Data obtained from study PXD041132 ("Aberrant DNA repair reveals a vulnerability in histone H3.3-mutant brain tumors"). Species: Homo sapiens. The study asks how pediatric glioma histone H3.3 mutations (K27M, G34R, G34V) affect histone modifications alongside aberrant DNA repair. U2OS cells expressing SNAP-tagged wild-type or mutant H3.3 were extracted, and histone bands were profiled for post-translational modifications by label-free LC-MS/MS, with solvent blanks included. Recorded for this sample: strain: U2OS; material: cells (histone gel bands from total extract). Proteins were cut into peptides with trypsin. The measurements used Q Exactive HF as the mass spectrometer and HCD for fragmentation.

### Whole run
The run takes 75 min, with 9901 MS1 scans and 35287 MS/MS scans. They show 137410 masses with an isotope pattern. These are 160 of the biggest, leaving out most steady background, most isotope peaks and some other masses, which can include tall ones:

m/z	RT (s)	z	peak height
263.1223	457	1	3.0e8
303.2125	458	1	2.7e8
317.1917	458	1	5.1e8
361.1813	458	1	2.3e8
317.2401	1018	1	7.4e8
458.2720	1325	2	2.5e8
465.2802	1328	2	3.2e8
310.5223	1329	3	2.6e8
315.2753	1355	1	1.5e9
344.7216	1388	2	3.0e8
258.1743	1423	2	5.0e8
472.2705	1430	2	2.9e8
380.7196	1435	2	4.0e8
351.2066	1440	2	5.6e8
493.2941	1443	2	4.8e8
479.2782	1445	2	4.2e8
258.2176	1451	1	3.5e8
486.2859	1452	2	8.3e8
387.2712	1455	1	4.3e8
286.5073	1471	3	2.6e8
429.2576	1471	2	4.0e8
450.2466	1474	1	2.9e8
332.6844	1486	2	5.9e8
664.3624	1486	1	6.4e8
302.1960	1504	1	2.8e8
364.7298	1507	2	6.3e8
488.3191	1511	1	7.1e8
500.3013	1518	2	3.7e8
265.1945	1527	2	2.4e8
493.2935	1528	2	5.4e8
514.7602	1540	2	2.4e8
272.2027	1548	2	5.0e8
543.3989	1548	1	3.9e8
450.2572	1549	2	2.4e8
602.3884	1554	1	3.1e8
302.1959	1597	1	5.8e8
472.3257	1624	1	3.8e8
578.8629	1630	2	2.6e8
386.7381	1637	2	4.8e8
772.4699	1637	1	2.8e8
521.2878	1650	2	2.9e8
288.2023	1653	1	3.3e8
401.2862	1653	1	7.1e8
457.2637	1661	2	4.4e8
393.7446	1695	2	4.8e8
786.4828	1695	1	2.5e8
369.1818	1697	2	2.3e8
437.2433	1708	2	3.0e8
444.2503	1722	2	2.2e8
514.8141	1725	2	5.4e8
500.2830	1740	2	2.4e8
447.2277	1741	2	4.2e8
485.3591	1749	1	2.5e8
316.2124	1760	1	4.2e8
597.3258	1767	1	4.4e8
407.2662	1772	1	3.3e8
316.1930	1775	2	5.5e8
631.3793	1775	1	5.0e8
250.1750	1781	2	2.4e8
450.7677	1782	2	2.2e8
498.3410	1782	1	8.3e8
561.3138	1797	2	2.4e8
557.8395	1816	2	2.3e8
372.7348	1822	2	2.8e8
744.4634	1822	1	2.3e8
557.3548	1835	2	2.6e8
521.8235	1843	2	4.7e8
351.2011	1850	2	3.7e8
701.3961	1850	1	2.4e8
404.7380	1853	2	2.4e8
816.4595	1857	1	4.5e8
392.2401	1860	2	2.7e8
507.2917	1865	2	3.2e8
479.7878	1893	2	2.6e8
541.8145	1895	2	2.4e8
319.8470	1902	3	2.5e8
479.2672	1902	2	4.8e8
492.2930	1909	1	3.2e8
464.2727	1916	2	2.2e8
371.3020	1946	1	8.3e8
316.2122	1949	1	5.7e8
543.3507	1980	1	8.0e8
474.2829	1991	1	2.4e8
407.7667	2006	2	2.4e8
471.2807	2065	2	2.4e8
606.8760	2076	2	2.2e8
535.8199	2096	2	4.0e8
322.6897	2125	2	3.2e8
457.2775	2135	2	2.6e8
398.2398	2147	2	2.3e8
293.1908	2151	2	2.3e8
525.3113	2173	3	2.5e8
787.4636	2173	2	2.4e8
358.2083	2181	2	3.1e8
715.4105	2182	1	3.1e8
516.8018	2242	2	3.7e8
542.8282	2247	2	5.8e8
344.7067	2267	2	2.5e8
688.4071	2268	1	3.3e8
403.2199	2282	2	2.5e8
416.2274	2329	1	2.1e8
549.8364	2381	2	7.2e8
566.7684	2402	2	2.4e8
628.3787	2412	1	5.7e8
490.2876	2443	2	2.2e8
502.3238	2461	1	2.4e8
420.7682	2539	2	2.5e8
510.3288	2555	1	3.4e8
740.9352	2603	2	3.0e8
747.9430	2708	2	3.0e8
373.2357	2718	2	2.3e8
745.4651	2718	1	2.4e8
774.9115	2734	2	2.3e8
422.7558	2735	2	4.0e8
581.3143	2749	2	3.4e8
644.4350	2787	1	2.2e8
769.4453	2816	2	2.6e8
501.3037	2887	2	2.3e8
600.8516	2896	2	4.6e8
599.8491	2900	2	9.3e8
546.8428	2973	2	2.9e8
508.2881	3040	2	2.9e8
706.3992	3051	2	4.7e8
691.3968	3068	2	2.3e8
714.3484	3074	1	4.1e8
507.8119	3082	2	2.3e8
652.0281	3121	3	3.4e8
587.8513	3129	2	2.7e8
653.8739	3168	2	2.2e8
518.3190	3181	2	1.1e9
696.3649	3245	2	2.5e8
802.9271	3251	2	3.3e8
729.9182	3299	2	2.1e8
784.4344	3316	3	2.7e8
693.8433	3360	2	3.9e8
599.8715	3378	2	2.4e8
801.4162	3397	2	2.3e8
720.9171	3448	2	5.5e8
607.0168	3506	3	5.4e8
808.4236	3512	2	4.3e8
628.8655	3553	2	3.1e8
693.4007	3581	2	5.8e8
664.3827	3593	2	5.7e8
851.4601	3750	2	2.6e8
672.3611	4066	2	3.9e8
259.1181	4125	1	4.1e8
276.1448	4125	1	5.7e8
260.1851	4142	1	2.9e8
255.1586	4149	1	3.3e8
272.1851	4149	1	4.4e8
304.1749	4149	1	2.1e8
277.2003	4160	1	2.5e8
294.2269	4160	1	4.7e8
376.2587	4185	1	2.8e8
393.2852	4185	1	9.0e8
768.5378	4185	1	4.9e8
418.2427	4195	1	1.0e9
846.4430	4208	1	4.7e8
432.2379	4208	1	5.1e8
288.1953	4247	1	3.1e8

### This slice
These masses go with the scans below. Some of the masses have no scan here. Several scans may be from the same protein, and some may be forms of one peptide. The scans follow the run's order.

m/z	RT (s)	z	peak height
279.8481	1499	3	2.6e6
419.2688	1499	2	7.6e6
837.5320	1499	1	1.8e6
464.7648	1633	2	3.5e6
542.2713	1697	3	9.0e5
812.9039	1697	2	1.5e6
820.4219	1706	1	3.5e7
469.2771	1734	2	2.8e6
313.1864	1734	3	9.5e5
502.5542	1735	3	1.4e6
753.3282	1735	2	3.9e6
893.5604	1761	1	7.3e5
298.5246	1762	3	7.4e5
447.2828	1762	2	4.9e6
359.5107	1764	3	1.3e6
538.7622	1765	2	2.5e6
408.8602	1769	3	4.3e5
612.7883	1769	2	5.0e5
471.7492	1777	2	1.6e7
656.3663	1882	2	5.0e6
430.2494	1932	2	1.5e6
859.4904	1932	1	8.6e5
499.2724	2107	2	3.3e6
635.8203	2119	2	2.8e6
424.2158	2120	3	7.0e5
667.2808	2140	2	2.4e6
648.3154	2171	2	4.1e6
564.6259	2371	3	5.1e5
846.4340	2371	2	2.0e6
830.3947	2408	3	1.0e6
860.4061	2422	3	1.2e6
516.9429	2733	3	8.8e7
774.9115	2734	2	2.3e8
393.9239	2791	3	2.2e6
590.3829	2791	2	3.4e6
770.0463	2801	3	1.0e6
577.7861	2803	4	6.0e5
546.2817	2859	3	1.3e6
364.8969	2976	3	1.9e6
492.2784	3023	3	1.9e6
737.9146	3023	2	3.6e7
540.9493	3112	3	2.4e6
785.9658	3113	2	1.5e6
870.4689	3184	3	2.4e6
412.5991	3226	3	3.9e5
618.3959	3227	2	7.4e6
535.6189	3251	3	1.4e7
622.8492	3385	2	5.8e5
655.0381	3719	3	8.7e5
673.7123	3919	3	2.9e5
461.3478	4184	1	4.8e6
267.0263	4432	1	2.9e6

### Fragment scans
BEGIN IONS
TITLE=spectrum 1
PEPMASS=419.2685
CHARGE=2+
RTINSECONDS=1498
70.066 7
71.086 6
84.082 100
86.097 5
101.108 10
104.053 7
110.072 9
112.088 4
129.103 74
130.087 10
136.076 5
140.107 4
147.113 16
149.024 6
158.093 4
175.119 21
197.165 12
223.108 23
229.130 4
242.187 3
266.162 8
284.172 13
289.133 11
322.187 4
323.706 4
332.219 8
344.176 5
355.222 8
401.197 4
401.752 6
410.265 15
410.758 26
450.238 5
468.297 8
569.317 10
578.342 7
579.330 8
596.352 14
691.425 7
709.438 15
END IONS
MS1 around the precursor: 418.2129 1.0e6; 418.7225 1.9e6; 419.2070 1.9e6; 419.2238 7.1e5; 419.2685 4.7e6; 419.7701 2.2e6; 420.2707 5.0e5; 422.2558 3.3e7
Marked peaks:
84.082	immonium K-NH3
86.097	immonium L/I
101.108	a1
110.072	immonium H
129.103	y1-H2O
130.087	y1-NH3
147.113	y1
242.187	b2
266.162	y2-H2O
284.172	y2
322.187	ALH internal
355.222	y6^2
410.265	precursor-H2O^2
410.758	precursor-NH3^2
468.297	y4
579.330	y5-NH3
596.352	y5
691.425	b6
709.438	y6
Interpretation: KLQALHK [high]
From: Regulator of G-protein signaling 22 (RGS22, Q8NE09)

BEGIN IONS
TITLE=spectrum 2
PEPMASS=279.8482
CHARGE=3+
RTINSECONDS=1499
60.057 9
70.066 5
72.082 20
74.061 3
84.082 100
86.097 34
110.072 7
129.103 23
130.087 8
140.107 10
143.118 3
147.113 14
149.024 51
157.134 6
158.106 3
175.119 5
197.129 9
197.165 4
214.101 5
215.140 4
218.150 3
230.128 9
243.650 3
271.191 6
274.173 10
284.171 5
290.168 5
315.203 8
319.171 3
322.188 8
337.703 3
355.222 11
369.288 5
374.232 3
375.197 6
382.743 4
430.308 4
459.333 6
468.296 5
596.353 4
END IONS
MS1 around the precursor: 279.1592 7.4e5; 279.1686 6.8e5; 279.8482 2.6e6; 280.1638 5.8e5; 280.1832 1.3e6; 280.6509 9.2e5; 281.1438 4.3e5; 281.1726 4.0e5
The same neutral mass as scan 1, at another charge and at about the same time. The peaks in common include scan 1's y1, y2, y4, y5 and y6^2.
Marked peaks:
74.061	y1^2
84.082	immonium K-NH3
86.097	immonium L/I
110.072	immonium H
129.103	y1-H2O
130.087	y1-NH3
147.113	y1
274.173	precursor-NH3^3
284.171	y2
290.168	y5-NH3^2
322.188	ALH internal
337.703	b6-NH3^2
355.222	y6^2
468.296	y4
596.353	y5
Interpretation: KLQALHK [high]
From: Regulator of G-protein signaling 22 (RGS22, Q8NE09)

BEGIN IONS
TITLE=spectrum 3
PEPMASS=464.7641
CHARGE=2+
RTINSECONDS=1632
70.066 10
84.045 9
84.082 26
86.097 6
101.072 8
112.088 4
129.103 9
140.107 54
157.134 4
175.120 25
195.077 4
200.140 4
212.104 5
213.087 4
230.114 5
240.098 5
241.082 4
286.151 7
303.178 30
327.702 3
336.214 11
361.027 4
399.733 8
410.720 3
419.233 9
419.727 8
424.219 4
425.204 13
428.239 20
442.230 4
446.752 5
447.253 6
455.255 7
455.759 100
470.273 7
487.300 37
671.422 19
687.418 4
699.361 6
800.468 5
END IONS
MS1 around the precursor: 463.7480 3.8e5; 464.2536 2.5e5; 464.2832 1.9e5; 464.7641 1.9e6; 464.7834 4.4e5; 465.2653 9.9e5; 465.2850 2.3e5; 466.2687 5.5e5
Marked peaks:
84.045	immonium E-H2O
86.097	immonium L/I
101.072	a1
112.088	immonium R-NH3
175.120	y1
230.114	a2
240.098	b2-H2O
241.082	b2-NH3
286.151	y2-NH3
303.178	y2
327.702	y5-NH3^2
336.214	y5^2
424.219	b3-H2O
425.204	b3-NH3
442.230	b3
455.759	precursor-H2O^2
470.273	y4-NH3
487.300	y4
671.422	y5
800.468	y6
Interpretation: QEK(+56.03)ALQR [fairly high]
From: Zinc finger protein 804A (ZNF804A, Q7Z570)

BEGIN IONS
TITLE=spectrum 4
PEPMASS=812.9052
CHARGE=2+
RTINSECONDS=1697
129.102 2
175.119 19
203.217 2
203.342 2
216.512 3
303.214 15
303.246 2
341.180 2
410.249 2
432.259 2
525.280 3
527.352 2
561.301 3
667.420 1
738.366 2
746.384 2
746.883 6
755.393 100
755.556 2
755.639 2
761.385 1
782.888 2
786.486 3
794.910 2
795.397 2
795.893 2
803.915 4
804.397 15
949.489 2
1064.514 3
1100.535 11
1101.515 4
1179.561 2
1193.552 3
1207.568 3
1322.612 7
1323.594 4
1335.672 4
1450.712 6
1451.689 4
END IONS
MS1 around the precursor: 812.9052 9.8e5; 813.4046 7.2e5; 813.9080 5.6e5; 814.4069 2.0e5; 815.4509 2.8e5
Marked peaks:
175.119	y1
303.214	y2
410.249	GPVR internal
432.259	y3
525.280	b5
561.301	y4
746.384	y13-H2O^2
746.883	y13-NH3^2
755.393	y13^2
761.385	y6
804.397	precursor-NH3^2
1064.514	b10
1100.535	y9
1193.552	b11
1322.612	b12
Interpretation: DGPVRPQNAEEEKR [high]
From: Zinc transporter SLC39A7 (SLC39A7, Q92504)

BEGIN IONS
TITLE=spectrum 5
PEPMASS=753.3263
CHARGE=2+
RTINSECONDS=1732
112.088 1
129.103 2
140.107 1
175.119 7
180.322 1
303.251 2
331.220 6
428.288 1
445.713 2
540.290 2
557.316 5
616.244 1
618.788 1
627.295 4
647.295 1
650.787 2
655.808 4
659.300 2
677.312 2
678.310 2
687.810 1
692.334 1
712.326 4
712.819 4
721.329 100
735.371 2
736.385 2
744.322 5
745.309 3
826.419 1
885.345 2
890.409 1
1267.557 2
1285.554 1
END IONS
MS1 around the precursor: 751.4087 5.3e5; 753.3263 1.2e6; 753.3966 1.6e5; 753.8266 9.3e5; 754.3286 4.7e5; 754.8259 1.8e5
Marked peaks:
112.088	immonium R-NH3
175.119	y1
331.220	y2
445.713	y7^2
540.290	y4-NH3
557.316	y4
616.244	b7
627.295	y12-CH4SO^2
650.787	y12-NH3^2
655.808	y13-CH4SO^2
659.300	y12^2
687.810	y13^2
721.329	precursor-CH4SO^2
744.322	precursor-H2O^2
826.419	y7-CH4SO
885.345	b10-CH4SO
890.409	y7
Interpretation: MGPSGGEGM(+15.99)EPERR [fairly high]
From: LIM and SH3 domain protein 1 (LASP1, Q14847)

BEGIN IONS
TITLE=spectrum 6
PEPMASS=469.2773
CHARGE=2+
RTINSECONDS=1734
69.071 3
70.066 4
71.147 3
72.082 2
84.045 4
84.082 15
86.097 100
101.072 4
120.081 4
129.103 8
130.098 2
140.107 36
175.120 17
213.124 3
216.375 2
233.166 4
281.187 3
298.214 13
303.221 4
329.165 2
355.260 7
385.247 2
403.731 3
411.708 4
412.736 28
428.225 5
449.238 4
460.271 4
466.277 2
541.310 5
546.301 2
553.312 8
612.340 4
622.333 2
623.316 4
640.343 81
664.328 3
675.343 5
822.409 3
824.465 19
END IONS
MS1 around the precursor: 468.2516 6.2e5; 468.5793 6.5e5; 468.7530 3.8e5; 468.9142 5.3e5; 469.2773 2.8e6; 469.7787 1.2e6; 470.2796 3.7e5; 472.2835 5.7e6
Marked peaks:
84.082	immonium K-NH3
86.097	immonium L/I
175.120	y1
281.187	b2-NH3
298.214	b2
385.247	b3
403.731	y6-H2O^2
412.736	y6^2
460.271	precursor-H2O^2
466.277	y3
553.312	y4
622.333	y5-H2O
623.316	y5-NH3
640.343	y5
824.465	y6
Interpretation: IK(+56.03)SSYKR [fairly high]
From: Non-selective voltage-gated ion channel VDAC2 (VDAC2, P45880)

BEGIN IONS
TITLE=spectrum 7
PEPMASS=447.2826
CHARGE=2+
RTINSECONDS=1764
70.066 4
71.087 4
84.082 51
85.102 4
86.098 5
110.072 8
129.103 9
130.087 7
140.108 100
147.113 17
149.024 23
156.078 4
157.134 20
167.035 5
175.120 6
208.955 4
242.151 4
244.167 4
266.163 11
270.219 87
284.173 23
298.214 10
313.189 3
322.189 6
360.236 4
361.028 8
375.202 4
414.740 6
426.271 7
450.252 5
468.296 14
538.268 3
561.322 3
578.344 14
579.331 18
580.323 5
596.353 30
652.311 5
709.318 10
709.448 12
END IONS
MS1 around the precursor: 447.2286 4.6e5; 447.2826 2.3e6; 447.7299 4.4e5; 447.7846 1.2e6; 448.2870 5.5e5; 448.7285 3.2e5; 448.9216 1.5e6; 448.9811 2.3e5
Against scan 2, this peptide measures about 56.03 Da heavier. The peaks in common include scan 2's y1, y2, y4 and y5.
Marked peaks:
84.082	immonium K-NH3
86.098	immonium L/I
110.072	immonium H
129.103	y1-H2O
130.087	y1-NH3
147.113	y1
157.134	a1
242.151	LQ internal
266.163	y2-H2O
270.219	a2
284.173	y2
298.214	b2
313.189	LQA internal
322.189	ALH internal
426.271	b3
468.296	y4
579.331	y5-NH3
596.353	y5
709.448	y6
Interpretation: K(+56.03)LQALHK [fairly high]
From: Regulator of G-protein signaling 22 (RGS22, Q8NE09)

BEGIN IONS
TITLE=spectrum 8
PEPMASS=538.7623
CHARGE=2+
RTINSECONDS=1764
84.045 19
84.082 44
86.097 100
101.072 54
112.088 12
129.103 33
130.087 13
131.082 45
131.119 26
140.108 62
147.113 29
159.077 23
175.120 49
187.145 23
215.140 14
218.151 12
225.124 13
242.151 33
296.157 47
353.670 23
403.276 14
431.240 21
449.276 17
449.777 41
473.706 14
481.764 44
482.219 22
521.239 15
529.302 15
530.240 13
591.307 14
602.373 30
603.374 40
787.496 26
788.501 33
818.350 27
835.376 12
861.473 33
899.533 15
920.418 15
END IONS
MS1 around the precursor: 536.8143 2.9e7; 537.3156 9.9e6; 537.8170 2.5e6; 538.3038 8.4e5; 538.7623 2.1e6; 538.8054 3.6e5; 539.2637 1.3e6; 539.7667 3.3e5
Marked peaks:
84.045	immonium E-H2O
86.097	immonium L/I
101.072	immonium Q
112.088	immonium R-NH3
175.120	y1
225.124	b2-NH3
242.151	b2
296.157	y4^2
353.670	y5^2
473.706	y7-NH3^2
482.219	y7^2
591.307	y4
818.350	y6-NH3
835.376	y6
Interpretation: LQEDEMRR [high]
From: UBX domain-containing protein 1 (UBXN1, Q04323)

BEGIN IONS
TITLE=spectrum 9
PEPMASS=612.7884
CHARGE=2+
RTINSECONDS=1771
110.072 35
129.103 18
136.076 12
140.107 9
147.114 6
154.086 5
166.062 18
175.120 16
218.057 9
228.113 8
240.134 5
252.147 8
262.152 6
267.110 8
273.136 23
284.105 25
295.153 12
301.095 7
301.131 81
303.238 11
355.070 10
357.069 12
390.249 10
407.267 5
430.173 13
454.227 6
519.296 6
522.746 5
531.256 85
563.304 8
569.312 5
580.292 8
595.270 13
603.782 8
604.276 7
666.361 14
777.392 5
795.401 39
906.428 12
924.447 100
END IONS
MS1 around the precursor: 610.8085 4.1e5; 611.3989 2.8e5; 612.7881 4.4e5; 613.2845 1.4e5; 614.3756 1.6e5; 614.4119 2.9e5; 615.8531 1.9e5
Marked peaks:
110.072	immonium H
136.076	immonium Y
175.120	y1
262.152	y2
267.110	HE internal
273.136	a2
301.131	b2
390.249	y3
430.173	b3
519.296	y4
522.746	y8-NH3^2
531.256	y8^2
603.782	precursor-H2O^2
604.276	precursor-NH3^2
666.361	y5
777.392	y6-H2O
795.401	y6
906.428	y7-H2O
924.447	y7
Interpretation: YHEEFEKSR [high]
From: LIM and SH3 domain protein 1 (LASP1, Q14847)

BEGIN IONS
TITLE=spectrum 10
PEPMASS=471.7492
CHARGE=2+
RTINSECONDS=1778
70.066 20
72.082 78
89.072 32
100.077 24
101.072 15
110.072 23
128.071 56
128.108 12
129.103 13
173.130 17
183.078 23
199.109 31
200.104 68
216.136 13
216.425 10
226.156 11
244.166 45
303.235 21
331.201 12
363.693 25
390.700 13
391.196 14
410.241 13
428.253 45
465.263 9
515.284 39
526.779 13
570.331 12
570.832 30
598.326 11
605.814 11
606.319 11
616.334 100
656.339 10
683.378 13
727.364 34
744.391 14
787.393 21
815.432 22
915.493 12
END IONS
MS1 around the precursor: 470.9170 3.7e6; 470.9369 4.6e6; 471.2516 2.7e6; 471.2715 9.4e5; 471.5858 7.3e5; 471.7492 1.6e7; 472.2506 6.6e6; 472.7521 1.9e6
Marked peaks: -
Interpretation: unknown

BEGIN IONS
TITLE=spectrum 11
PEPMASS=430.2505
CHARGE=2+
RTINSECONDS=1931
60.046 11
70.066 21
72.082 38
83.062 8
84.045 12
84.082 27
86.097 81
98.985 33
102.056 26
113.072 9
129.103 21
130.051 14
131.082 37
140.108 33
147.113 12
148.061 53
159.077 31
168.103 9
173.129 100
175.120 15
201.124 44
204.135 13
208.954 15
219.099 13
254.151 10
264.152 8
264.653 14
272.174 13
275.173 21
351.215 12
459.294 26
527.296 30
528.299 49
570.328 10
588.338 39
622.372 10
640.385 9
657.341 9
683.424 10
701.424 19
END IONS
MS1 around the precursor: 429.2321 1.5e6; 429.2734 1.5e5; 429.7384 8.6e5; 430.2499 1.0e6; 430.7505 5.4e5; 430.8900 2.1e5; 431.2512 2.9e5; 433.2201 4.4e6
Marked peaks:
60.046	immonium S
84.045	immonium E-H2O
84.082	immonium K-NH3
86.097	immonium L/I
102.056	immonium E
129.103	y1-H2O
131.082	a2
147.113	y1
159.077	b2
204.135	y2
254.151	b3-H2O
275.173	y3
351.215	y6^2
459.294	y4
570.328	y5-H2O
588.338	y5
701.424	y6
Interpretation: ASLEK(+56.03)AGK [fairly high]
From: Monocarboxylate transporter 1 (SLC16A1, P53985)

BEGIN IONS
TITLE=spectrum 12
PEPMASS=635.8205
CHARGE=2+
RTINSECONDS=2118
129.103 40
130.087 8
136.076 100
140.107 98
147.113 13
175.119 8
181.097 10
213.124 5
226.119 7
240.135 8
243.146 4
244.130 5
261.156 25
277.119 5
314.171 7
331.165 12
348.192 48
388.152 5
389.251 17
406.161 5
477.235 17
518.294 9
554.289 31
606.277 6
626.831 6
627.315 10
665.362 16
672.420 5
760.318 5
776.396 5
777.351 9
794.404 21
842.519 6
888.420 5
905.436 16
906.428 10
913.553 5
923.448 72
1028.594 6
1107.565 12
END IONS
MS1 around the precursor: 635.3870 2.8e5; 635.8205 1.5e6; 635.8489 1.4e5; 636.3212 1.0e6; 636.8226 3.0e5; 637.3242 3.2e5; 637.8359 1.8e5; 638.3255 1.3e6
Marked peaks:
129.103	y1-H2O
130.087	y1-NH3
136.076	immonium Y
147.113	y1
243.146	y2-H2O
244.130	y2-NH3
261.156	y2
277.119	EF internal
314.171	K(+56.03)E internal
331.165	b2-NH3
348.192	b2
388.152	EEF-H2O internal
389.251	y3
406.161	EEF internal
477.235	b3
518.294	y4
554.289	y8^2
606.277	b4
665.362	y5
776.396	y6-H2O
794.404	y6
905.436	y7-H2O
906.428	y7-NH3
923.448	y7
1107.565	y8
Interpretation: YK(+56.03)EEFEKNK [fairly high]
From: LIM and SH3 domain protein 1 (LASP1, Q14847)

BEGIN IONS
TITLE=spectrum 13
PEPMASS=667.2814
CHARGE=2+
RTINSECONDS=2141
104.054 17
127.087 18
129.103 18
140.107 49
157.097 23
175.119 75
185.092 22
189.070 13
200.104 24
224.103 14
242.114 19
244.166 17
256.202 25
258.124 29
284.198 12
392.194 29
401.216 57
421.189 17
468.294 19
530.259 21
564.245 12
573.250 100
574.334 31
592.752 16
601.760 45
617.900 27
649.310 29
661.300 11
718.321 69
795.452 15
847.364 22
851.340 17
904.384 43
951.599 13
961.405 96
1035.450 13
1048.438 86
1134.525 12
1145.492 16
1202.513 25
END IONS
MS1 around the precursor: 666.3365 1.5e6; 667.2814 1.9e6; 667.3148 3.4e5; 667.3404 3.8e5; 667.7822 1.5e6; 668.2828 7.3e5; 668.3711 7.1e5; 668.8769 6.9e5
Relative to scan 5, the neutral mass is about 172.09 Da lighter. Shared peaks include scan 5's y1. Shifted by that mass, divided by the ion's charge: that scan's y7 to 718.321 (y6 here), y12^2 to 573.250 (y11^2 here), y13^2 to 601.760 (y12^2 here).
Marked peaks:
104.054	immonium M
157.097	PS-CO internal
175.119	y1
185.092	PS internal
189.070	b2
224.103	GPS-H2O internal
242.114	GPS internal
258.124	a3
401.216	y3
530.259	y4
564.245	y11-H2O^2
573.250	y11^2
592.752	y12-H2O^2
601.760	y12^2
661.300	y5
718.321	y6
847.364	y7
904.384	y8
961.405	y9
1048.438	y10
1145.492	y11
1202.513	y12
Interpretation: MGPSGGEGMEPER [high]
From: LIM and SH3 domain protein 1 (LASP1, Q14847)

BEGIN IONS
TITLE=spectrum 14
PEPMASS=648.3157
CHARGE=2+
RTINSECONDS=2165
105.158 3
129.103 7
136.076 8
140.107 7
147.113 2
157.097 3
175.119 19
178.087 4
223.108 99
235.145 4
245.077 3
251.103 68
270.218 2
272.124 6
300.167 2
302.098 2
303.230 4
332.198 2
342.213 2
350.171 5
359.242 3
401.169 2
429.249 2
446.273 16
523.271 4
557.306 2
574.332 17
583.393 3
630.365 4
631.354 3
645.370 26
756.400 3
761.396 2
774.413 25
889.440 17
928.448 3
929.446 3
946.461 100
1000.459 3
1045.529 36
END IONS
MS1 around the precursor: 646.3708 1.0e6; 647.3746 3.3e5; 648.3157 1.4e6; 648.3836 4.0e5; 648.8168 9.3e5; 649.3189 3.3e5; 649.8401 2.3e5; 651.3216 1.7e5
Marked peaks:
129.103	VG-CO internal
136.076	immonium Y
157.097	VG internal
175.119	y1
223.108	a2
245.077	DE internal
251.103	b2
272.124	VGD internal
302.098	GDE internal
342.213	y2-NH3
350.171	b3
359.242	y2
401.169	VGDE internal
429.249	y3-NH3
446.273	y3
523.271	y9^2
557.306	y4-NH3
574.332	y4
645.370	y5
756.400	y6-H2O
774.413	y6
889.440	y7
928.448	y8-H2O
929.446	y8-H2O isotope
946.461	y8
1045.529	y9
Interpretation: SYVGDEAQSK(+56.03)R [fairly high]
From: Actin, cytoplasmic 2 (ACTG1, P63261) (or a close relative)

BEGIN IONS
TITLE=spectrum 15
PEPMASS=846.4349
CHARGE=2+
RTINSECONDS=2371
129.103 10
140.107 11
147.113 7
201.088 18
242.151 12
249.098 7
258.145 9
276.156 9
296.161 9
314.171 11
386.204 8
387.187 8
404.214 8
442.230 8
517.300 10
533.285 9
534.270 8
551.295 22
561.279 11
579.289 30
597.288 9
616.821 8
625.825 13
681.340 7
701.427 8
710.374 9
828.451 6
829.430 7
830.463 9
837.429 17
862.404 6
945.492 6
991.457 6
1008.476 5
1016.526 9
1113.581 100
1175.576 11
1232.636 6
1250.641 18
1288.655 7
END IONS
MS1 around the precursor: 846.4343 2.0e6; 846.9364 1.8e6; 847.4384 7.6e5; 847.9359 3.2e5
Marked peaks:
129.103	y1-H2O
147.113	y1
201.088	b2
242.151	IQ internal
258.145	y2-H2O
276.156	y2
296.161	b3-H2O
314.171	b3
386.204	y3-H2O
387.187	y3-NH3
404.214	y3
442.230	b4
517.300	y4
551.295	a5
561.279	b5-H2O
579.289	b5
597.288	PADEK(+56.03) internal
616.821	y10-H2O^2
625.825	y10^2
681.340	y11-NH3^2
701.427	y5
710.374	PADEK(+56.03)L internal
830.463	y6
837.429	precursor-H2O^2
862.404	b8
945.492	y7
991.457	b9
1016.526	y8
1113.581	y9
1175.576	b10
1232.636	y10-H2O
1250.641	y10
1288.655	b11
Interpretation: EAIQHPADEK(+56.03)LQEK [fairly high]
From: CYFIP-related Rac1 interactor B (CYRIB, Q9NUQ9)

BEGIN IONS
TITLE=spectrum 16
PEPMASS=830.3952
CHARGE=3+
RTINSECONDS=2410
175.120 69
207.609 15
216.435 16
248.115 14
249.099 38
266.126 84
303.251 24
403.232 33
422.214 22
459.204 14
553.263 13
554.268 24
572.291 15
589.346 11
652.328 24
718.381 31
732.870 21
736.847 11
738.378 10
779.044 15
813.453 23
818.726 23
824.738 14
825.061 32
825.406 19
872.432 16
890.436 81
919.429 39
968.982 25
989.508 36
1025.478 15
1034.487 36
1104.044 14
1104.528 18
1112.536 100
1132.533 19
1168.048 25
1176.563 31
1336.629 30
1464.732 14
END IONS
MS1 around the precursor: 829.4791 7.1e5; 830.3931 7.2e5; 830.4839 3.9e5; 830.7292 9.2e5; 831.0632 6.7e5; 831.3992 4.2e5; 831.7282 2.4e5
Marked peaks: -
Interpretation: unassigned

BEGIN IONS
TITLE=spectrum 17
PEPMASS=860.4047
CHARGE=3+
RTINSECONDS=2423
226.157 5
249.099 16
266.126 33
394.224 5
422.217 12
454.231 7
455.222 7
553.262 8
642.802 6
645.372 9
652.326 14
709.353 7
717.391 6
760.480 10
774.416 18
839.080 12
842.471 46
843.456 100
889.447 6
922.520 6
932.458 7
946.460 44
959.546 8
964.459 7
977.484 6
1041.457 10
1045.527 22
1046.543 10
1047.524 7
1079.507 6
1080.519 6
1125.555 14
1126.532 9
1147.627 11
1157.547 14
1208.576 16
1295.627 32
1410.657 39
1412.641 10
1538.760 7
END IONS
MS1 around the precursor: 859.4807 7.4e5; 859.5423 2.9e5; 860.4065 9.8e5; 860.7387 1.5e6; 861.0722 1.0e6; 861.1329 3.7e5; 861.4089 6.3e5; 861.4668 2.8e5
Compared with scan 14, this peptide measures about 1283.58 Da heavier. Shared peaks include that scan's y5, y6, y7, y8 and y9.
Marked peaks:
249.099	b2-NH3
266.126	b2
394.224	a4
422.217	b4
553.262	b5
642.802	b12^2
645.372	y5
652.326	b6
709.353	b7
774.416	y6
839.080	precursor-CH4SO^3
889.447	y7
946.460	y8
964.459	y17^2
1041.457	b10
1045.527	y9
1079.507	y19^2
1125.555	y21-CH4SO^2
1157.547	y21^2
1208.576	y10
1295.627	y11
1410.657	y12
1538.760	y13
Interpretation: HQGVMVGM(+15.99)GQKDSYVGDEAQSK(+56.03)R [fairly high]
From: Actin, cytoplasmic 2 (ACTG1, P63261) (or a close relative)

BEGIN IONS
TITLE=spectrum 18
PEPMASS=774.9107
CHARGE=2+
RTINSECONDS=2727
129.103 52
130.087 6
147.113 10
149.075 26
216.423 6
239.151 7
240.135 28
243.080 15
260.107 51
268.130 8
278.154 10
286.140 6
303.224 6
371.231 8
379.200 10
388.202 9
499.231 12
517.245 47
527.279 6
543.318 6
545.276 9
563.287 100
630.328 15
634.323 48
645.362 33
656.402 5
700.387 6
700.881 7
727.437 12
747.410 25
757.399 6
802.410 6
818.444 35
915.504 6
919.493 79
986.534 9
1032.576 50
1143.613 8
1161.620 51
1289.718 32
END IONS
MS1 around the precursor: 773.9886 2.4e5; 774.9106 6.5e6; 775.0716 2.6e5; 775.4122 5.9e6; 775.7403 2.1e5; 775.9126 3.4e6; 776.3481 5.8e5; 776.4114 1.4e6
Marked peaks:
129.103	y1-H2O
130.087	y1-NH3
147.113	y1
243.080	b2-NH3
260.107	b2
268.130	PST-H2O internal
278.154	y2
286.140	PST internal
371.231	KEI internal
379.200	y3
388.202	b3
499.231	b4-H2O
517.245	b4
545.276	y5-H2O
563.287	y5
630.328	b5
634.323	y6
645.362	y12^2
700.387	y13-H2O^2
700.881	y13-NH3^2
747.410	y7
802.410	b7
818.444	y8
915.504	b8
919.493	y9
986.534	b9
1032.576	y10
1143.613	y11-H2O
1161.620	y11
1289.718	y12
Interpretation: MQKEITALAPSTMK [high]
From: Actin, cytoplasmic 2 (ACTG1, P63261) (or a close relative)

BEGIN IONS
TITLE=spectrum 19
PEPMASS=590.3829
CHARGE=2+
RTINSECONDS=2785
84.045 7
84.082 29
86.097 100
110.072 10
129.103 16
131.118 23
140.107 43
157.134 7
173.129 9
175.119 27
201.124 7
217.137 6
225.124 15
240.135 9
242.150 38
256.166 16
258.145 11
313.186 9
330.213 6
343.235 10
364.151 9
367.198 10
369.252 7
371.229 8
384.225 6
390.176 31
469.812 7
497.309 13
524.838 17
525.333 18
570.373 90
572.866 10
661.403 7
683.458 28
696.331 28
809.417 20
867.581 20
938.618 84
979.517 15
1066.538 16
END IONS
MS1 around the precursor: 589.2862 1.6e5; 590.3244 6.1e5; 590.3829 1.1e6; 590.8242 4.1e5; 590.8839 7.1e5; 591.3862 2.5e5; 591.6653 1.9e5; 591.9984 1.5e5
Marked peaks:
84.045	immonium Q-NH3
84.082	immonium K-NH3
86.097	immonium L/I
175.119	y1
225.124	b2-NH3
242.150	b2
256.166	AK(+56.03) internal
313.186	b3
369.252	AK(+56.03)I internal
384.225	QAK(+56.03) internal
469.812	y8^2
497.309	b4
525.333	y9-NH3^2
570.373	y5
683.458	y6
867.581	y7
938.618	y8
Interpretation: IQAK(+56.03)IPGLKR [fairly high]
From: Reticulon-4 (RTN4, Q9NQC3)

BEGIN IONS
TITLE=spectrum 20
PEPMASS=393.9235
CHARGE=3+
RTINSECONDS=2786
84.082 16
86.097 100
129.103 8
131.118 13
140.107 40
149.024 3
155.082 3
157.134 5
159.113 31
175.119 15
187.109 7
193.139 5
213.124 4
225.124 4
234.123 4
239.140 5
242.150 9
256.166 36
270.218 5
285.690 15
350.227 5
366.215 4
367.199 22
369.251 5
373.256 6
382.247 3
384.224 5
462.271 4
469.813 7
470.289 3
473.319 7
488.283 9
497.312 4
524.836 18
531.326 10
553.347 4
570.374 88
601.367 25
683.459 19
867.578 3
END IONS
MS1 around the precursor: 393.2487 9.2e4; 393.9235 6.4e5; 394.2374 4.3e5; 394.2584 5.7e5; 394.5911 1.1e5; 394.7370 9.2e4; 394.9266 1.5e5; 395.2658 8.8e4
The same neutral mass as scan 19, in a different charge state and at about the same time. Recurring here: scan 19's b2, b4, y1, y5, y6, y7 and y8^2.
Marked peaks:
84.082	immonium K-NH3
86.097	immonium L/I
155.082	PG internal
175.119	y1
225.124	b2-NH3
242.150	b2
256.166	AK(+56.03) internal
285.690	y5^2
369.251	AK(+56.03)I internal
384.224	QAK(+56.03) internal
469.813	y8^2
473.319	y4
497.312	b4
553.347	y5-NH3
570.374	y5
683.459	y6
867.578	y7
Interpretation: IQAK(+56.03)IPGLKR [fairly high]
From: Reticulon-4 (RTN4, Q9NQC3)

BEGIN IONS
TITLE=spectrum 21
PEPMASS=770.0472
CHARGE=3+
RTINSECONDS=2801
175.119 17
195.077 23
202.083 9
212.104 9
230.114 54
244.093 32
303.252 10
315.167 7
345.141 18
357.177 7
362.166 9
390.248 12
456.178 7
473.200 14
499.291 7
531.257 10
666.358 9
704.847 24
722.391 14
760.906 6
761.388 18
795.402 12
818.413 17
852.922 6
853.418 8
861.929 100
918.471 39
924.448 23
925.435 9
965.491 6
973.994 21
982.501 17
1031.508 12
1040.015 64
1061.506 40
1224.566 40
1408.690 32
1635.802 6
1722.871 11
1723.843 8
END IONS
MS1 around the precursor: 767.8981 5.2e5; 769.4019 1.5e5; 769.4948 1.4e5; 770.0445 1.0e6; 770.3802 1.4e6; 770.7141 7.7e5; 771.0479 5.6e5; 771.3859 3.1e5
Relative to scan 9, this peptide measures about 1083.56 Da heavier. Recurring here: scan 9's y1, y3, y5, y6, y7 and y8^2.
Marked peaks:
175.119	y1
202.083	SN internal
212.104	b2-H2O
230.114	b2
244.093	QD internal
315.167	ISN internal
345.141	b3
357.177	DQI internal
390.248	y3
456.178	b4-NH3
473.200	b4
499.291	SNIK(+56.03) internal
531.257	y8^2
666.358	y5
704.847	y10^2
761.388	y11^2
795.402	y6
818.413	y12^2
852.922	y13-H2O^2
853.418	y13-NH3^2
861.929	y13^2
918.471	y14^2
924.448	y7
973.994	y15-NH3^2
982.501	y15^2
1031.508	y16-NH3^2
1040.015	y16^2
1061.506	y8
1224.566	y9
1408.690	y10
1635.802	y12
Interpretation: TQDQISNIK(+56.03)YHEEFEKSR [fairly high]
From: LIM and SH3 domain protein 1 (LASP1, Q14847)

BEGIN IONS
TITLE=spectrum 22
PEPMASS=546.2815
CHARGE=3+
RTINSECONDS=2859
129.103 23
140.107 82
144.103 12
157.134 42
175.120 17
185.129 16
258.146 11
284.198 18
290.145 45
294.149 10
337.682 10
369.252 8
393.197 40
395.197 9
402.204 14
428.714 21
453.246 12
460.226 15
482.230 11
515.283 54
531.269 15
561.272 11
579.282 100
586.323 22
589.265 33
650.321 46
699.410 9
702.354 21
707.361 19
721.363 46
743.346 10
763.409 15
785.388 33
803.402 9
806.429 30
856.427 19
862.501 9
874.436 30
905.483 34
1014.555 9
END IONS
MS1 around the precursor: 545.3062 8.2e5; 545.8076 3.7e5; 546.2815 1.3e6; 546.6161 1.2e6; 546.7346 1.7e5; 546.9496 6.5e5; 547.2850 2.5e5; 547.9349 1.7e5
Marked peaks:
129.103	y1-H2O
157.134	AL-CO internal
185.129	AL internal
258.146	y5-CH4SO^2
290.145	y5^2
294.149	y2
393.197	b6-H2O^2
395.197	y3
402.204	b6^2
428.714	b7-H2O^2
460.226	b3
482.230	y4
515.283	y5-CH4SO
561.272	y5-H2O
579.282	y5
586.323	y6-CH4SO
589.265	b4
650.321	y6
699.410	y7-CH4SO
702.354	b5
763.409	y7
785.388	b6-H2O
803.402	b6
856.427	b7-H2O
874.436	b7
Interpretation: MQK(+72.02)EITALAPSTM(+15.99)K [low]
From: Actin, cytoplasmic 2 (ACTG1, P63261) (or a close relative), if the peptide is right

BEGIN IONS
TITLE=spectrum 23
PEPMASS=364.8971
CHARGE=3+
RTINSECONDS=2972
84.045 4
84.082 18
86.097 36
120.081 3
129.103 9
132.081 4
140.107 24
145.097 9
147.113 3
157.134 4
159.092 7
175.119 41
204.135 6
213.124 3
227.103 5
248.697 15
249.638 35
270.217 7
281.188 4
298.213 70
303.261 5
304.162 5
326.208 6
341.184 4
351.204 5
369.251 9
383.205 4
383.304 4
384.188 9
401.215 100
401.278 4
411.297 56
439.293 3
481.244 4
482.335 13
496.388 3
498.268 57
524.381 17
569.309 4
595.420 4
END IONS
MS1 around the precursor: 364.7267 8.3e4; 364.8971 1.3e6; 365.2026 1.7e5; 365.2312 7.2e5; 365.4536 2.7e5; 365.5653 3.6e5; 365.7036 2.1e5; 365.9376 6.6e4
Marked peaks:
84.045	immonium E-H2O
86.097	immonium L/I
175.119	y1
227.103	PE internal
249.638	y4^2
270.217	a2
281.188	b2-NH3
298.213	b2
304.162	y2
383.205	y3-H2O
383.304	a3
384.188	y3-NH3
401.215	y3
411.297	b3
481.244	y4-NH3
482.335	K(+56.03)IIA internal
496.388	a4
498.268	y4
524.381	b4
569.309	y5
595.420	b5
Interpretation: IK(+56.03)IIAPPER [fairly high]
From: Actin, cytoplasmic 2 (ACTG1, P63261) (or a close relative)

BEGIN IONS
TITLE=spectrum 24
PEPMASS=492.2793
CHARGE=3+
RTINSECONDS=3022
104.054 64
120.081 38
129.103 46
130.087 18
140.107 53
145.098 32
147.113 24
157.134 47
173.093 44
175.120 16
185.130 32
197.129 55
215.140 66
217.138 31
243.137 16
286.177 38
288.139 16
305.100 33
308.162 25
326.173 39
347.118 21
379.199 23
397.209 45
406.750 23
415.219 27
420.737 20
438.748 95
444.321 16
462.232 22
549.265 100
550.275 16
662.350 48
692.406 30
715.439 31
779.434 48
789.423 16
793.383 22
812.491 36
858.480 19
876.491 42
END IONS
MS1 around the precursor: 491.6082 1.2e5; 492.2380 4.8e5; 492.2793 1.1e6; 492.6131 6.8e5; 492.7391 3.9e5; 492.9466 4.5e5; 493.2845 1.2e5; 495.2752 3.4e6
Marked peaks:
104.054	immonium M
129.103	y1-H2O
130.087	y1-NH3
147.113	y1
215.140	a2
243.137	b2
286.177	ITA internal
326.173	b3-H2O
397.209	b4-H2O
406.750	y7-CH4SO^2
415.219	b4
438.748	y7^2
444.321	y3
692.406	y5
715.439	y6-CH4SO
779.434	y6
812.491	y7-CH4SO
858.480	y7-H2O
876.491	y7
Interpretation: EITALAPSTM(+15.99)K(+56.03)IK [fairly high]
From: Actin, cytoplasmic 2 (ACTG1, P63261) (or a close relative)

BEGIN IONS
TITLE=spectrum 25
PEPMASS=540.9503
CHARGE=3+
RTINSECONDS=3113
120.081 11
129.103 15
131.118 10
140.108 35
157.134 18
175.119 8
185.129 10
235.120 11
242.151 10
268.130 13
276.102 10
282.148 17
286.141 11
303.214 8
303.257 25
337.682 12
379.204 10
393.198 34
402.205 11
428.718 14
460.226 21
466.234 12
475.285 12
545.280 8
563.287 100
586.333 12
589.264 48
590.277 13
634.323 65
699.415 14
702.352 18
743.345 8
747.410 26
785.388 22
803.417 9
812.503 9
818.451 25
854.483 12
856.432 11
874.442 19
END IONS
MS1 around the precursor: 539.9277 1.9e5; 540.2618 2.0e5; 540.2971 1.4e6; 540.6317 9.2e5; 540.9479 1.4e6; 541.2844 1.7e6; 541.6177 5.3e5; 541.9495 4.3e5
Compared with scan 18, the neutral mass is about 72.02 Da heavier. The peaks in common include scan 18's y3, y5, y6, y7 and y8. Shifted by that mass: scan 18's b3 to 460.226, b4 to 589.264, b5 to 702.352, b7 to 874.442.
Marked peaks:
129.103	y1-H2O
157.134	AL-CO internal
185.129	AL internal
268.130	PST-H2O internal
276.102	b2
282.148	y5^2
286.141	PST internal
379.204	y3
393.198	b6-H2O^2
402.205	b6^2
428.718	b7-H2O^2
460.226	b3
466.234	y4
545.280	y5-H2O
563.287	y5
589.264	b4
634.323	y6
702.352	b5
747.410	y7
785.388	b6-H2O
818.451	y8
856.432	b7-H2O
874.442	b7
Interpretation: M(+15.99)QK(+56.03)EITALAPSTMK [fairly high]
From: Actin, cytoplasmic 2 (ACTG1, P63261) (or a close relative)

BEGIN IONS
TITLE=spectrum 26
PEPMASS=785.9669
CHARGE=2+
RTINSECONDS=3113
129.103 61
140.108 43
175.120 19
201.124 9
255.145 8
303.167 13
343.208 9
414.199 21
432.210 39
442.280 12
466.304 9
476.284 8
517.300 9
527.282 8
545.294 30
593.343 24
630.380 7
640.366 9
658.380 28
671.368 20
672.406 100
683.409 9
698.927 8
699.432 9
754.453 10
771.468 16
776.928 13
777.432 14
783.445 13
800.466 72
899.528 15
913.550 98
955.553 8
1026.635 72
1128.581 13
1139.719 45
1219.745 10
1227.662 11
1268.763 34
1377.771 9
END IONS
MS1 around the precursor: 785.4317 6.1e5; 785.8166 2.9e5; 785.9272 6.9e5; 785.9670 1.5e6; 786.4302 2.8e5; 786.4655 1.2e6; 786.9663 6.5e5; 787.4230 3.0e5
Marked peaks:
175.120	y1
201.124	VT internal
303.167	b3
414.199	b4-H2O
432.210	b4
476.284	y4
517.300	a5
527.282	b5-H2O
545.294	b5
640.366	b6-H2O
658.380	b6
672.406	y6
698.927	y12^2
699.432	y12^2 isotope
771.468	b7
783.445	y7-NH3
800.466	y7
899.528	b8
913.550	y8
1026.635	y9
1139.719	y10
1268.763	y11
Interpretation: SSKELLLQPVTISR [fairly high]
From: Actin-related protein 2/3 complex subunit 4 (ARPC4, P59998)

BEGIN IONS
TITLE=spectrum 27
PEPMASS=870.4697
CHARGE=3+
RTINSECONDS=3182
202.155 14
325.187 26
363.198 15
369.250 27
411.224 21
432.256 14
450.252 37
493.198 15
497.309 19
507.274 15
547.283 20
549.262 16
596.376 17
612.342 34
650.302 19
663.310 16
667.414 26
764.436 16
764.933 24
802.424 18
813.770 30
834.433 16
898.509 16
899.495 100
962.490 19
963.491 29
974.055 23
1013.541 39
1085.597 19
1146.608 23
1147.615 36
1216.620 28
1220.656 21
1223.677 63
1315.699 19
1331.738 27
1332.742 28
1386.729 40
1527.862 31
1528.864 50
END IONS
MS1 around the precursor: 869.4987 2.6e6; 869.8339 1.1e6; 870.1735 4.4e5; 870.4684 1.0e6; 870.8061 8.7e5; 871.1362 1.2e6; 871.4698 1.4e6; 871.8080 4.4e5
Marked peaks:
325.187	PLN internal
411.224	EAPL internal
432.256	y3
450.252	y7^2
507.274	y8^2
612.342	y10^2
663.310	b6
813.770	y21^3
899.495	y7
974.055	y17^2
1013.541	y8
1085.597	b10
1223.677	y10
1315.699	b12
1386.729	b13
Interpretation: VAPEEHPVLLTEAPLNPK(+57.02)ANREK [very low]
From: Actin, cytoplasmic 2 (ACTG1, P63261) (or a close relative), if the peptide is right

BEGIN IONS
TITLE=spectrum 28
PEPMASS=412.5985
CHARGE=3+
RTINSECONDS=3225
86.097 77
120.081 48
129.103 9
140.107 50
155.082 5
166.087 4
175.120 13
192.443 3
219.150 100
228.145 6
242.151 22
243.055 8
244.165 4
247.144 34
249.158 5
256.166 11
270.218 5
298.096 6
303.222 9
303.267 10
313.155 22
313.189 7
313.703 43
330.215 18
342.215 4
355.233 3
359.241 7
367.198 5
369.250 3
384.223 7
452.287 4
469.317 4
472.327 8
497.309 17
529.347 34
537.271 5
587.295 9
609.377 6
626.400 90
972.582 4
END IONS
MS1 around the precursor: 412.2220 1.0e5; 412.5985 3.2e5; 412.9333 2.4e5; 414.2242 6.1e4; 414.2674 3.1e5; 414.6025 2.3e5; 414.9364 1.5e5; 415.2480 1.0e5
Relative to scan 19, this peptide measures about 56.02 Da heavier. Shared peaks include that scan's b2, b3, b4 and y1. Moved by the same mass: scan 19's y5 to 626.400.
Marked peaks:
86.097	immonium L/I
155.082	PG internal
175.120	y1
242.151	b2
249.158	b4^2
256.166	AK(+56.03) internal
313.189	b3
313.703	y5^2
342.215	y2-NH3
355.233	GLK(+56.03) internal
359.241	y2
369.250	AK(+56.03)I internal
384.223	QAK(+56.03) internal
452.287	K(+56.03)IPG internal
469.317	a4
472.327	y3
497.309	b4
529.347	y4
609.377	y5-NH3
626.400	y5
Interpretation: IQAK(+56.03)IPGLK(+56.03)R [fairly high]
From: Reticulon-4 (RTN4, Q9NQC3)

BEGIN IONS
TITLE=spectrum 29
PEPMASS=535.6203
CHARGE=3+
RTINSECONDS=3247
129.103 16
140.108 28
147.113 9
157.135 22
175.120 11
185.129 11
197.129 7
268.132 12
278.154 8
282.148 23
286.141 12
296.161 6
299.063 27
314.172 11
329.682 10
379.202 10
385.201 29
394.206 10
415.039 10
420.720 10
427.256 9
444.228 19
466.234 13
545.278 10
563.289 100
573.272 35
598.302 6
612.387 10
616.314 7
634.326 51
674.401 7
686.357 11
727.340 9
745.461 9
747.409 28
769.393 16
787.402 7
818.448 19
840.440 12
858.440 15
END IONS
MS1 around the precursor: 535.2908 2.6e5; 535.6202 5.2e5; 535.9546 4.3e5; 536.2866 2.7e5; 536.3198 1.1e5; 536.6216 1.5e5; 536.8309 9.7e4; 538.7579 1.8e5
Against scan 25, this peptide measures about 15.99 Da lighter. Recurring here: scan 25's y3, y4, y5, y5^2, y6, y7 and y8. Moved by the same mass, divided by the ion's charge: scan 25's b3 to 444.228, b4 to 573.272, b5 to 686.357, b6^2 to 394.206, b7 to 858.440.
Marked peaks:
129.103	y1-H2O
147.113	y1
157.135	AL-CO internal
185.129	AL internal
268.132	PST-H2O internal
278.154	y2
282.148	y5^2
286.141	PST internal
296.161	K(+56.03)E-H2O internal
314.172	K(+56.03)E internal
379.202	y3
385.201	b6-H2O^2
394.206	b6^2
420.720	b7-H2O^2
427.256	K(+56.03)EI internal
444.228	b3
466.234	y4
545.278	y5-H2O
563.289	y5
573.272	b4
616.314	y6-H2O
634.326	y6
686.357	b5
747.409	y7
769.393	b6-H2O
787.402	b6
818.448	y8
858.440	b7
Interpretation: MQK(+56.03)EITALAPSTMK [low]
From: Actin, cytoplasmic 2 (ACTG1, P63261) (or a close relative), if the peptide is right

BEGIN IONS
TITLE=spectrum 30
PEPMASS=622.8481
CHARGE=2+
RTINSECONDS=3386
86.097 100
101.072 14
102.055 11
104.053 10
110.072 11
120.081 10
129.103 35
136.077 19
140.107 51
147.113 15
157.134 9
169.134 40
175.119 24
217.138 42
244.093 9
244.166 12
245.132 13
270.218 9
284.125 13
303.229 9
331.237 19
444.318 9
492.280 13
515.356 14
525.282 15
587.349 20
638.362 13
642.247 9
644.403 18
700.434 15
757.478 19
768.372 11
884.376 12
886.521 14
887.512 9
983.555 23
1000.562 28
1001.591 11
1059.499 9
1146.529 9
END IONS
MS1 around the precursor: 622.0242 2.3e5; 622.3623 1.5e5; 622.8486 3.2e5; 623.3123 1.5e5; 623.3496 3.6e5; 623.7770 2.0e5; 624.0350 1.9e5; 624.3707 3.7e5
Marked peaks:
86.097	immonium L/I
101.072	immonium Q
102.055	immonium E
104.053	immonium M
129.103	y1-H2O
147.113	y1
217.138	a2
244.093	DQ internal
245.132	b2
331.237	y2
444.318	y3
492.280	y8-NH3^2
515.356	y4
644.403	y5
757.478	y6
983.555	y8-NH3
1000.562	y8
Interpretation: LMDQLEALK(+56.03)K [fairly high]
From: Vacuolar protein sorting-associated protein VTA1 homolog (VTA1, Q9NP79)

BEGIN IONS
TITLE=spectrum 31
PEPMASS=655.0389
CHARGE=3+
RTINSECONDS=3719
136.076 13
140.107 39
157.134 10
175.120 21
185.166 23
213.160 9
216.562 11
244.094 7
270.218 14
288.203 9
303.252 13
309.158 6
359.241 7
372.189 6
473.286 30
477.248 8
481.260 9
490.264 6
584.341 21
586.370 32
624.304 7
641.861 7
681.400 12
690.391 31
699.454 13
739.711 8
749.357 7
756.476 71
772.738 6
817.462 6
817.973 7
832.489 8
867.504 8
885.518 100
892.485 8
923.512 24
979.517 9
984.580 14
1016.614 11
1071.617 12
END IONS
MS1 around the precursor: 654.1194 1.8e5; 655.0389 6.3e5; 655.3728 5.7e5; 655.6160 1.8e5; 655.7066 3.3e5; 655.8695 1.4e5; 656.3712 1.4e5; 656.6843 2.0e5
Marked peaks:
175.120	y1
185.166	a2
213.160	b2
244.094	DQ internal
288.203	y2
309.158	PPN internal
359.241	y3
372.189	KDQ internal
473.286	y4
481.260	b9-H2O^2
490.264	b9^2
584.341	b5
586.370	y5
624.304	PPNSVE internal
641.861	y12^2
681.400	b6
690.391	y13^2
699.454	y6
756.476	y7
867.504	y8-H2O
885.518	y8
892.485	b8
923.512	y17-H2O^2
979.517	b9
984.580	y9
1071.617	y10
Interpretation: VLKDQPPNSVEGLLNALR [high]
From: CYFIP-related Rac1 interactor B (CYRIB, Q9NUQ9)

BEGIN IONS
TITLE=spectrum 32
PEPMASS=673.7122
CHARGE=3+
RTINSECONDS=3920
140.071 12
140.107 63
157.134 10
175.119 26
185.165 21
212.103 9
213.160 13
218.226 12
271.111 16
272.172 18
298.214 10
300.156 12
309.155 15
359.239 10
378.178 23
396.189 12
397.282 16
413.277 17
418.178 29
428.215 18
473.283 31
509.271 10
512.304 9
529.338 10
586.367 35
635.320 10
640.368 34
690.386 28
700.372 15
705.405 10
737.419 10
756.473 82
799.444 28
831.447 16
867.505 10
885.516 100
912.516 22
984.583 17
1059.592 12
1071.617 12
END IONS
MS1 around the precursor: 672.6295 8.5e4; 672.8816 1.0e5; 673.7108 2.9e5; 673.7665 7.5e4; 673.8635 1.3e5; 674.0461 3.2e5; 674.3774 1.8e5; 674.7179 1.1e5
Against scan 31, this peptide measures about 56.02 Da heavier. The peaks in common include scan 31's y3, y4, y5, y7, y8, y9, y10 and y13^2. Shifted by that mass: that scan's b5 to 640.368, b6 to 737.419.
Marked peaks:
175.119	y1
185.165	a2
212.103	PN internal
213.160	b2
298.214	LK(+56.03) internal
300.156	K(+56.03)D internal
309.155	PPN internal
359.239	y3
396.189	PPNS internal
397.282	b3
428.215	K(+56.03)DQ internal
473.283	y4
509.271	b9-H2O^2
512.304	b4
586.367	y5
640.368	b5
690.386	y13^2
737.419	b6
756.473	y7
867.505	y8-H2O
885.516	y8
984.583	y9
1071.617	y10
Interpretation: VLK(+56.03)DQPPNSVEGLLNALR [fairly high]
From: CYFIP-related Rac1 interactor B (CYRIB, Q9NUQ9)

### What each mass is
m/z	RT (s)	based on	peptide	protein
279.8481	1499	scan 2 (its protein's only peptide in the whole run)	KLQALHK	RGS22 (rests on one peptide)
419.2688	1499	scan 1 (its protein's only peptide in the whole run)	KLQALHK	RGS22 (rests on one peptide)
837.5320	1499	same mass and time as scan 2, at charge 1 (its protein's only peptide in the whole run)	KLQALHK	RGS22 (rests on one peptide)
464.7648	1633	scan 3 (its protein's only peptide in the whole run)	QEK(+56.03)ALQR	ZNF804A (rests on one peptide)
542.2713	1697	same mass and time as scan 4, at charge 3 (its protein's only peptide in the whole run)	DGPVRPQNAEEEKR	SLC39A7 (rests on one peptide)
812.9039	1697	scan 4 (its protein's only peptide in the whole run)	DGPVRPQNAEEEKR	SLC39A7 (rests on one peptide)
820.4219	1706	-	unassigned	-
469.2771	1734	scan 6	IK(+56.03)SSYKR	VDAC2
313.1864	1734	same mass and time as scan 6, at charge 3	IK(+56.03)SSYKR	VDAC2
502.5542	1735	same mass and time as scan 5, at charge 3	MGPSGGEGM(+15.99)EPERR	LASP1
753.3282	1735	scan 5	MGPSGGEGM(+15.99)EPERR	LASP1
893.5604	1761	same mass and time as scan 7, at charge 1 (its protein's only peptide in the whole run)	K(+56.03)LQALHK	RGS22 (rests on one peptide)
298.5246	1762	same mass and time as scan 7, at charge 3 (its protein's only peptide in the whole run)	K(+56.03)LQALHK	RGS22 (rests on one peptide)
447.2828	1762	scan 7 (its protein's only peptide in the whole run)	K(+56.03)LQALHK	RGS22 (rests on one peptide)
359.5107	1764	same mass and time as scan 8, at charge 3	LQEDEMRR	UBXN1
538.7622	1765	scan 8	LQEDEMRR	UBXN1
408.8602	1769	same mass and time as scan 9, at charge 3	YHEEFEKSR	LASP1
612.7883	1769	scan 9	YHEEFEKSR	LASP1
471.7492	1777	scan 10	unassigned	-
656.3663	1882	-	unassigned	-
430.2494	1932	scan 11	ASLEK(+56.03)AGK	SLC16A1
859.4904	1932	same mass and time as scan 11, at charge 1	ASLEK(+56.03)AGK	SLC16A1
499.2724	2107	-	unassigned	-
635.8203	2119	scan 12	YK(+56.03)EEFEKNK	LASP1
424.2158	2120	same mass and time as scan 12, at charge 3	YK(+56.03)EEFEKNK	LASP1
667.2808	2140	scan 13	MGPSGGEGMEPER	LASP1
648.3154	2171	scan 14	SYVGDEAQSK(+56.03)R	ACTG1 (or a close relative)
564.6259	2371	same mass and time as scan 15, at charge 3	EAIQHPADEK(+56.03)LQEK	CYRIB
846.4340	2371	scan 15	EAIQHPADEK(+56.03)LQEK	CYRIB
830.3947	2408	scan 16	unassigned	-
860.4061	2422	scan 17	HQGVMVGM(+15.99)GQKDSYVGDEAQSK(+56.03)R	ACTG1 (or a close relative)
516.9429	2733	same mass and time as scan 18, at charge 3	MQKEITALAPSTMK	ACTG1 (or a close relative)
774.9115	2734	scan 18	MQKEITALAPSTMK	ACTG1 (or a close relative)
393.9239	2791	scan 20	IQAK(+56.03)IPGLKR	RTN4
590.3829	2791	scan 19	IQAK(+56.03)IPGLKR	RTN4
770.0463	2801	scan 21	TQDQISNIK(+56.03)YHEEFEKSR	LASP1
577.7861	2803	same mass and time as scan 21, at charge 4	TQDQISNIK(+56.03)YHEEFEKSR	LASP1
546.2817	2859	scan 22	MQK(+72.02)EITALAPSTM(+15.99)K (only a guess)	ACTG1 (or a close relative), if the peptide is right
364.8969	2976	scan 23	IK(+56.03)IIAPPER	ACTG1 (or a close relative)
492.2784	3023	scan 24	EITALAPSTM(+15.99)K(+56.03)IK	ACTG1 (or a close relative)
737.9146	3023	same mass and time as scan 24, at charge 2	EITALAPSTM(+15.99)K(+56.03)IK	ACTG1 (or a close relative)
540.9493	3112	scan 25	M(+15.99)QK(+56.03)EITALAPSTMK	ACTG1 (or a close relative)
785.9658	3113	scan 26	SSKELLLQPVTISR	ARPC4
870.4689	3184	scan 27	VAPEEHPVLLTEAPLNPK(+57.02)ANREK (only a guess)	ACTG1 (or a close relative), if the peptide is right
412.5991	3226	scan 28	IQAK(+56.03)IPGLK(+56.03)R	RTN4
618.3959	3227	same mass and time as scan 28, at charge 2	IQAK(+56.03)IPGLK(+56.03)R	RTN4
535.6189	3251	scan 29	MQK(+56.03)EITALAPSTMK (uncertain)	ACTG1 (or a close relative), if the peptide is right
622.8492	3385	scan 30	LMDQLEALK(+56.03)K	VTA1
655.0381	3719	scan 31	VLKDQPPNSVEGLLNALR	CYRIB
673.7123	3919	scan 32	VLK(+56.03)DQPPNSVEGLLNALR	CYRIB
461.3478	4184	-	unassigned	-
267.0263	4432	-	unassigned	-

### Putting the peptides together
- Scans 5, 9, 12, 13 and 21: 5 peptides of LIM and SH3 domain protein 1 (LASP1, Q14847). These scans cover residues 86-94 and 113-144 of its 261 residues.
- Scans 14, 17, 18, 23, 24 and 25: 5 peptides of Actin, cytoplasmic 2 (ACTG1, P63261). These scans cover residues 40-62 and 313-335 of its 375 residues. Each could also come from a close relative. Scans 22, 27 and 29 may belong here too.
- Scans 15, 31 and 32: 2 peptides of CYFIP-related Rac1 interactor B (CYRIB, Q9NUQ9). These scans cover residues 65-78 and 287-304 of its 324 residues.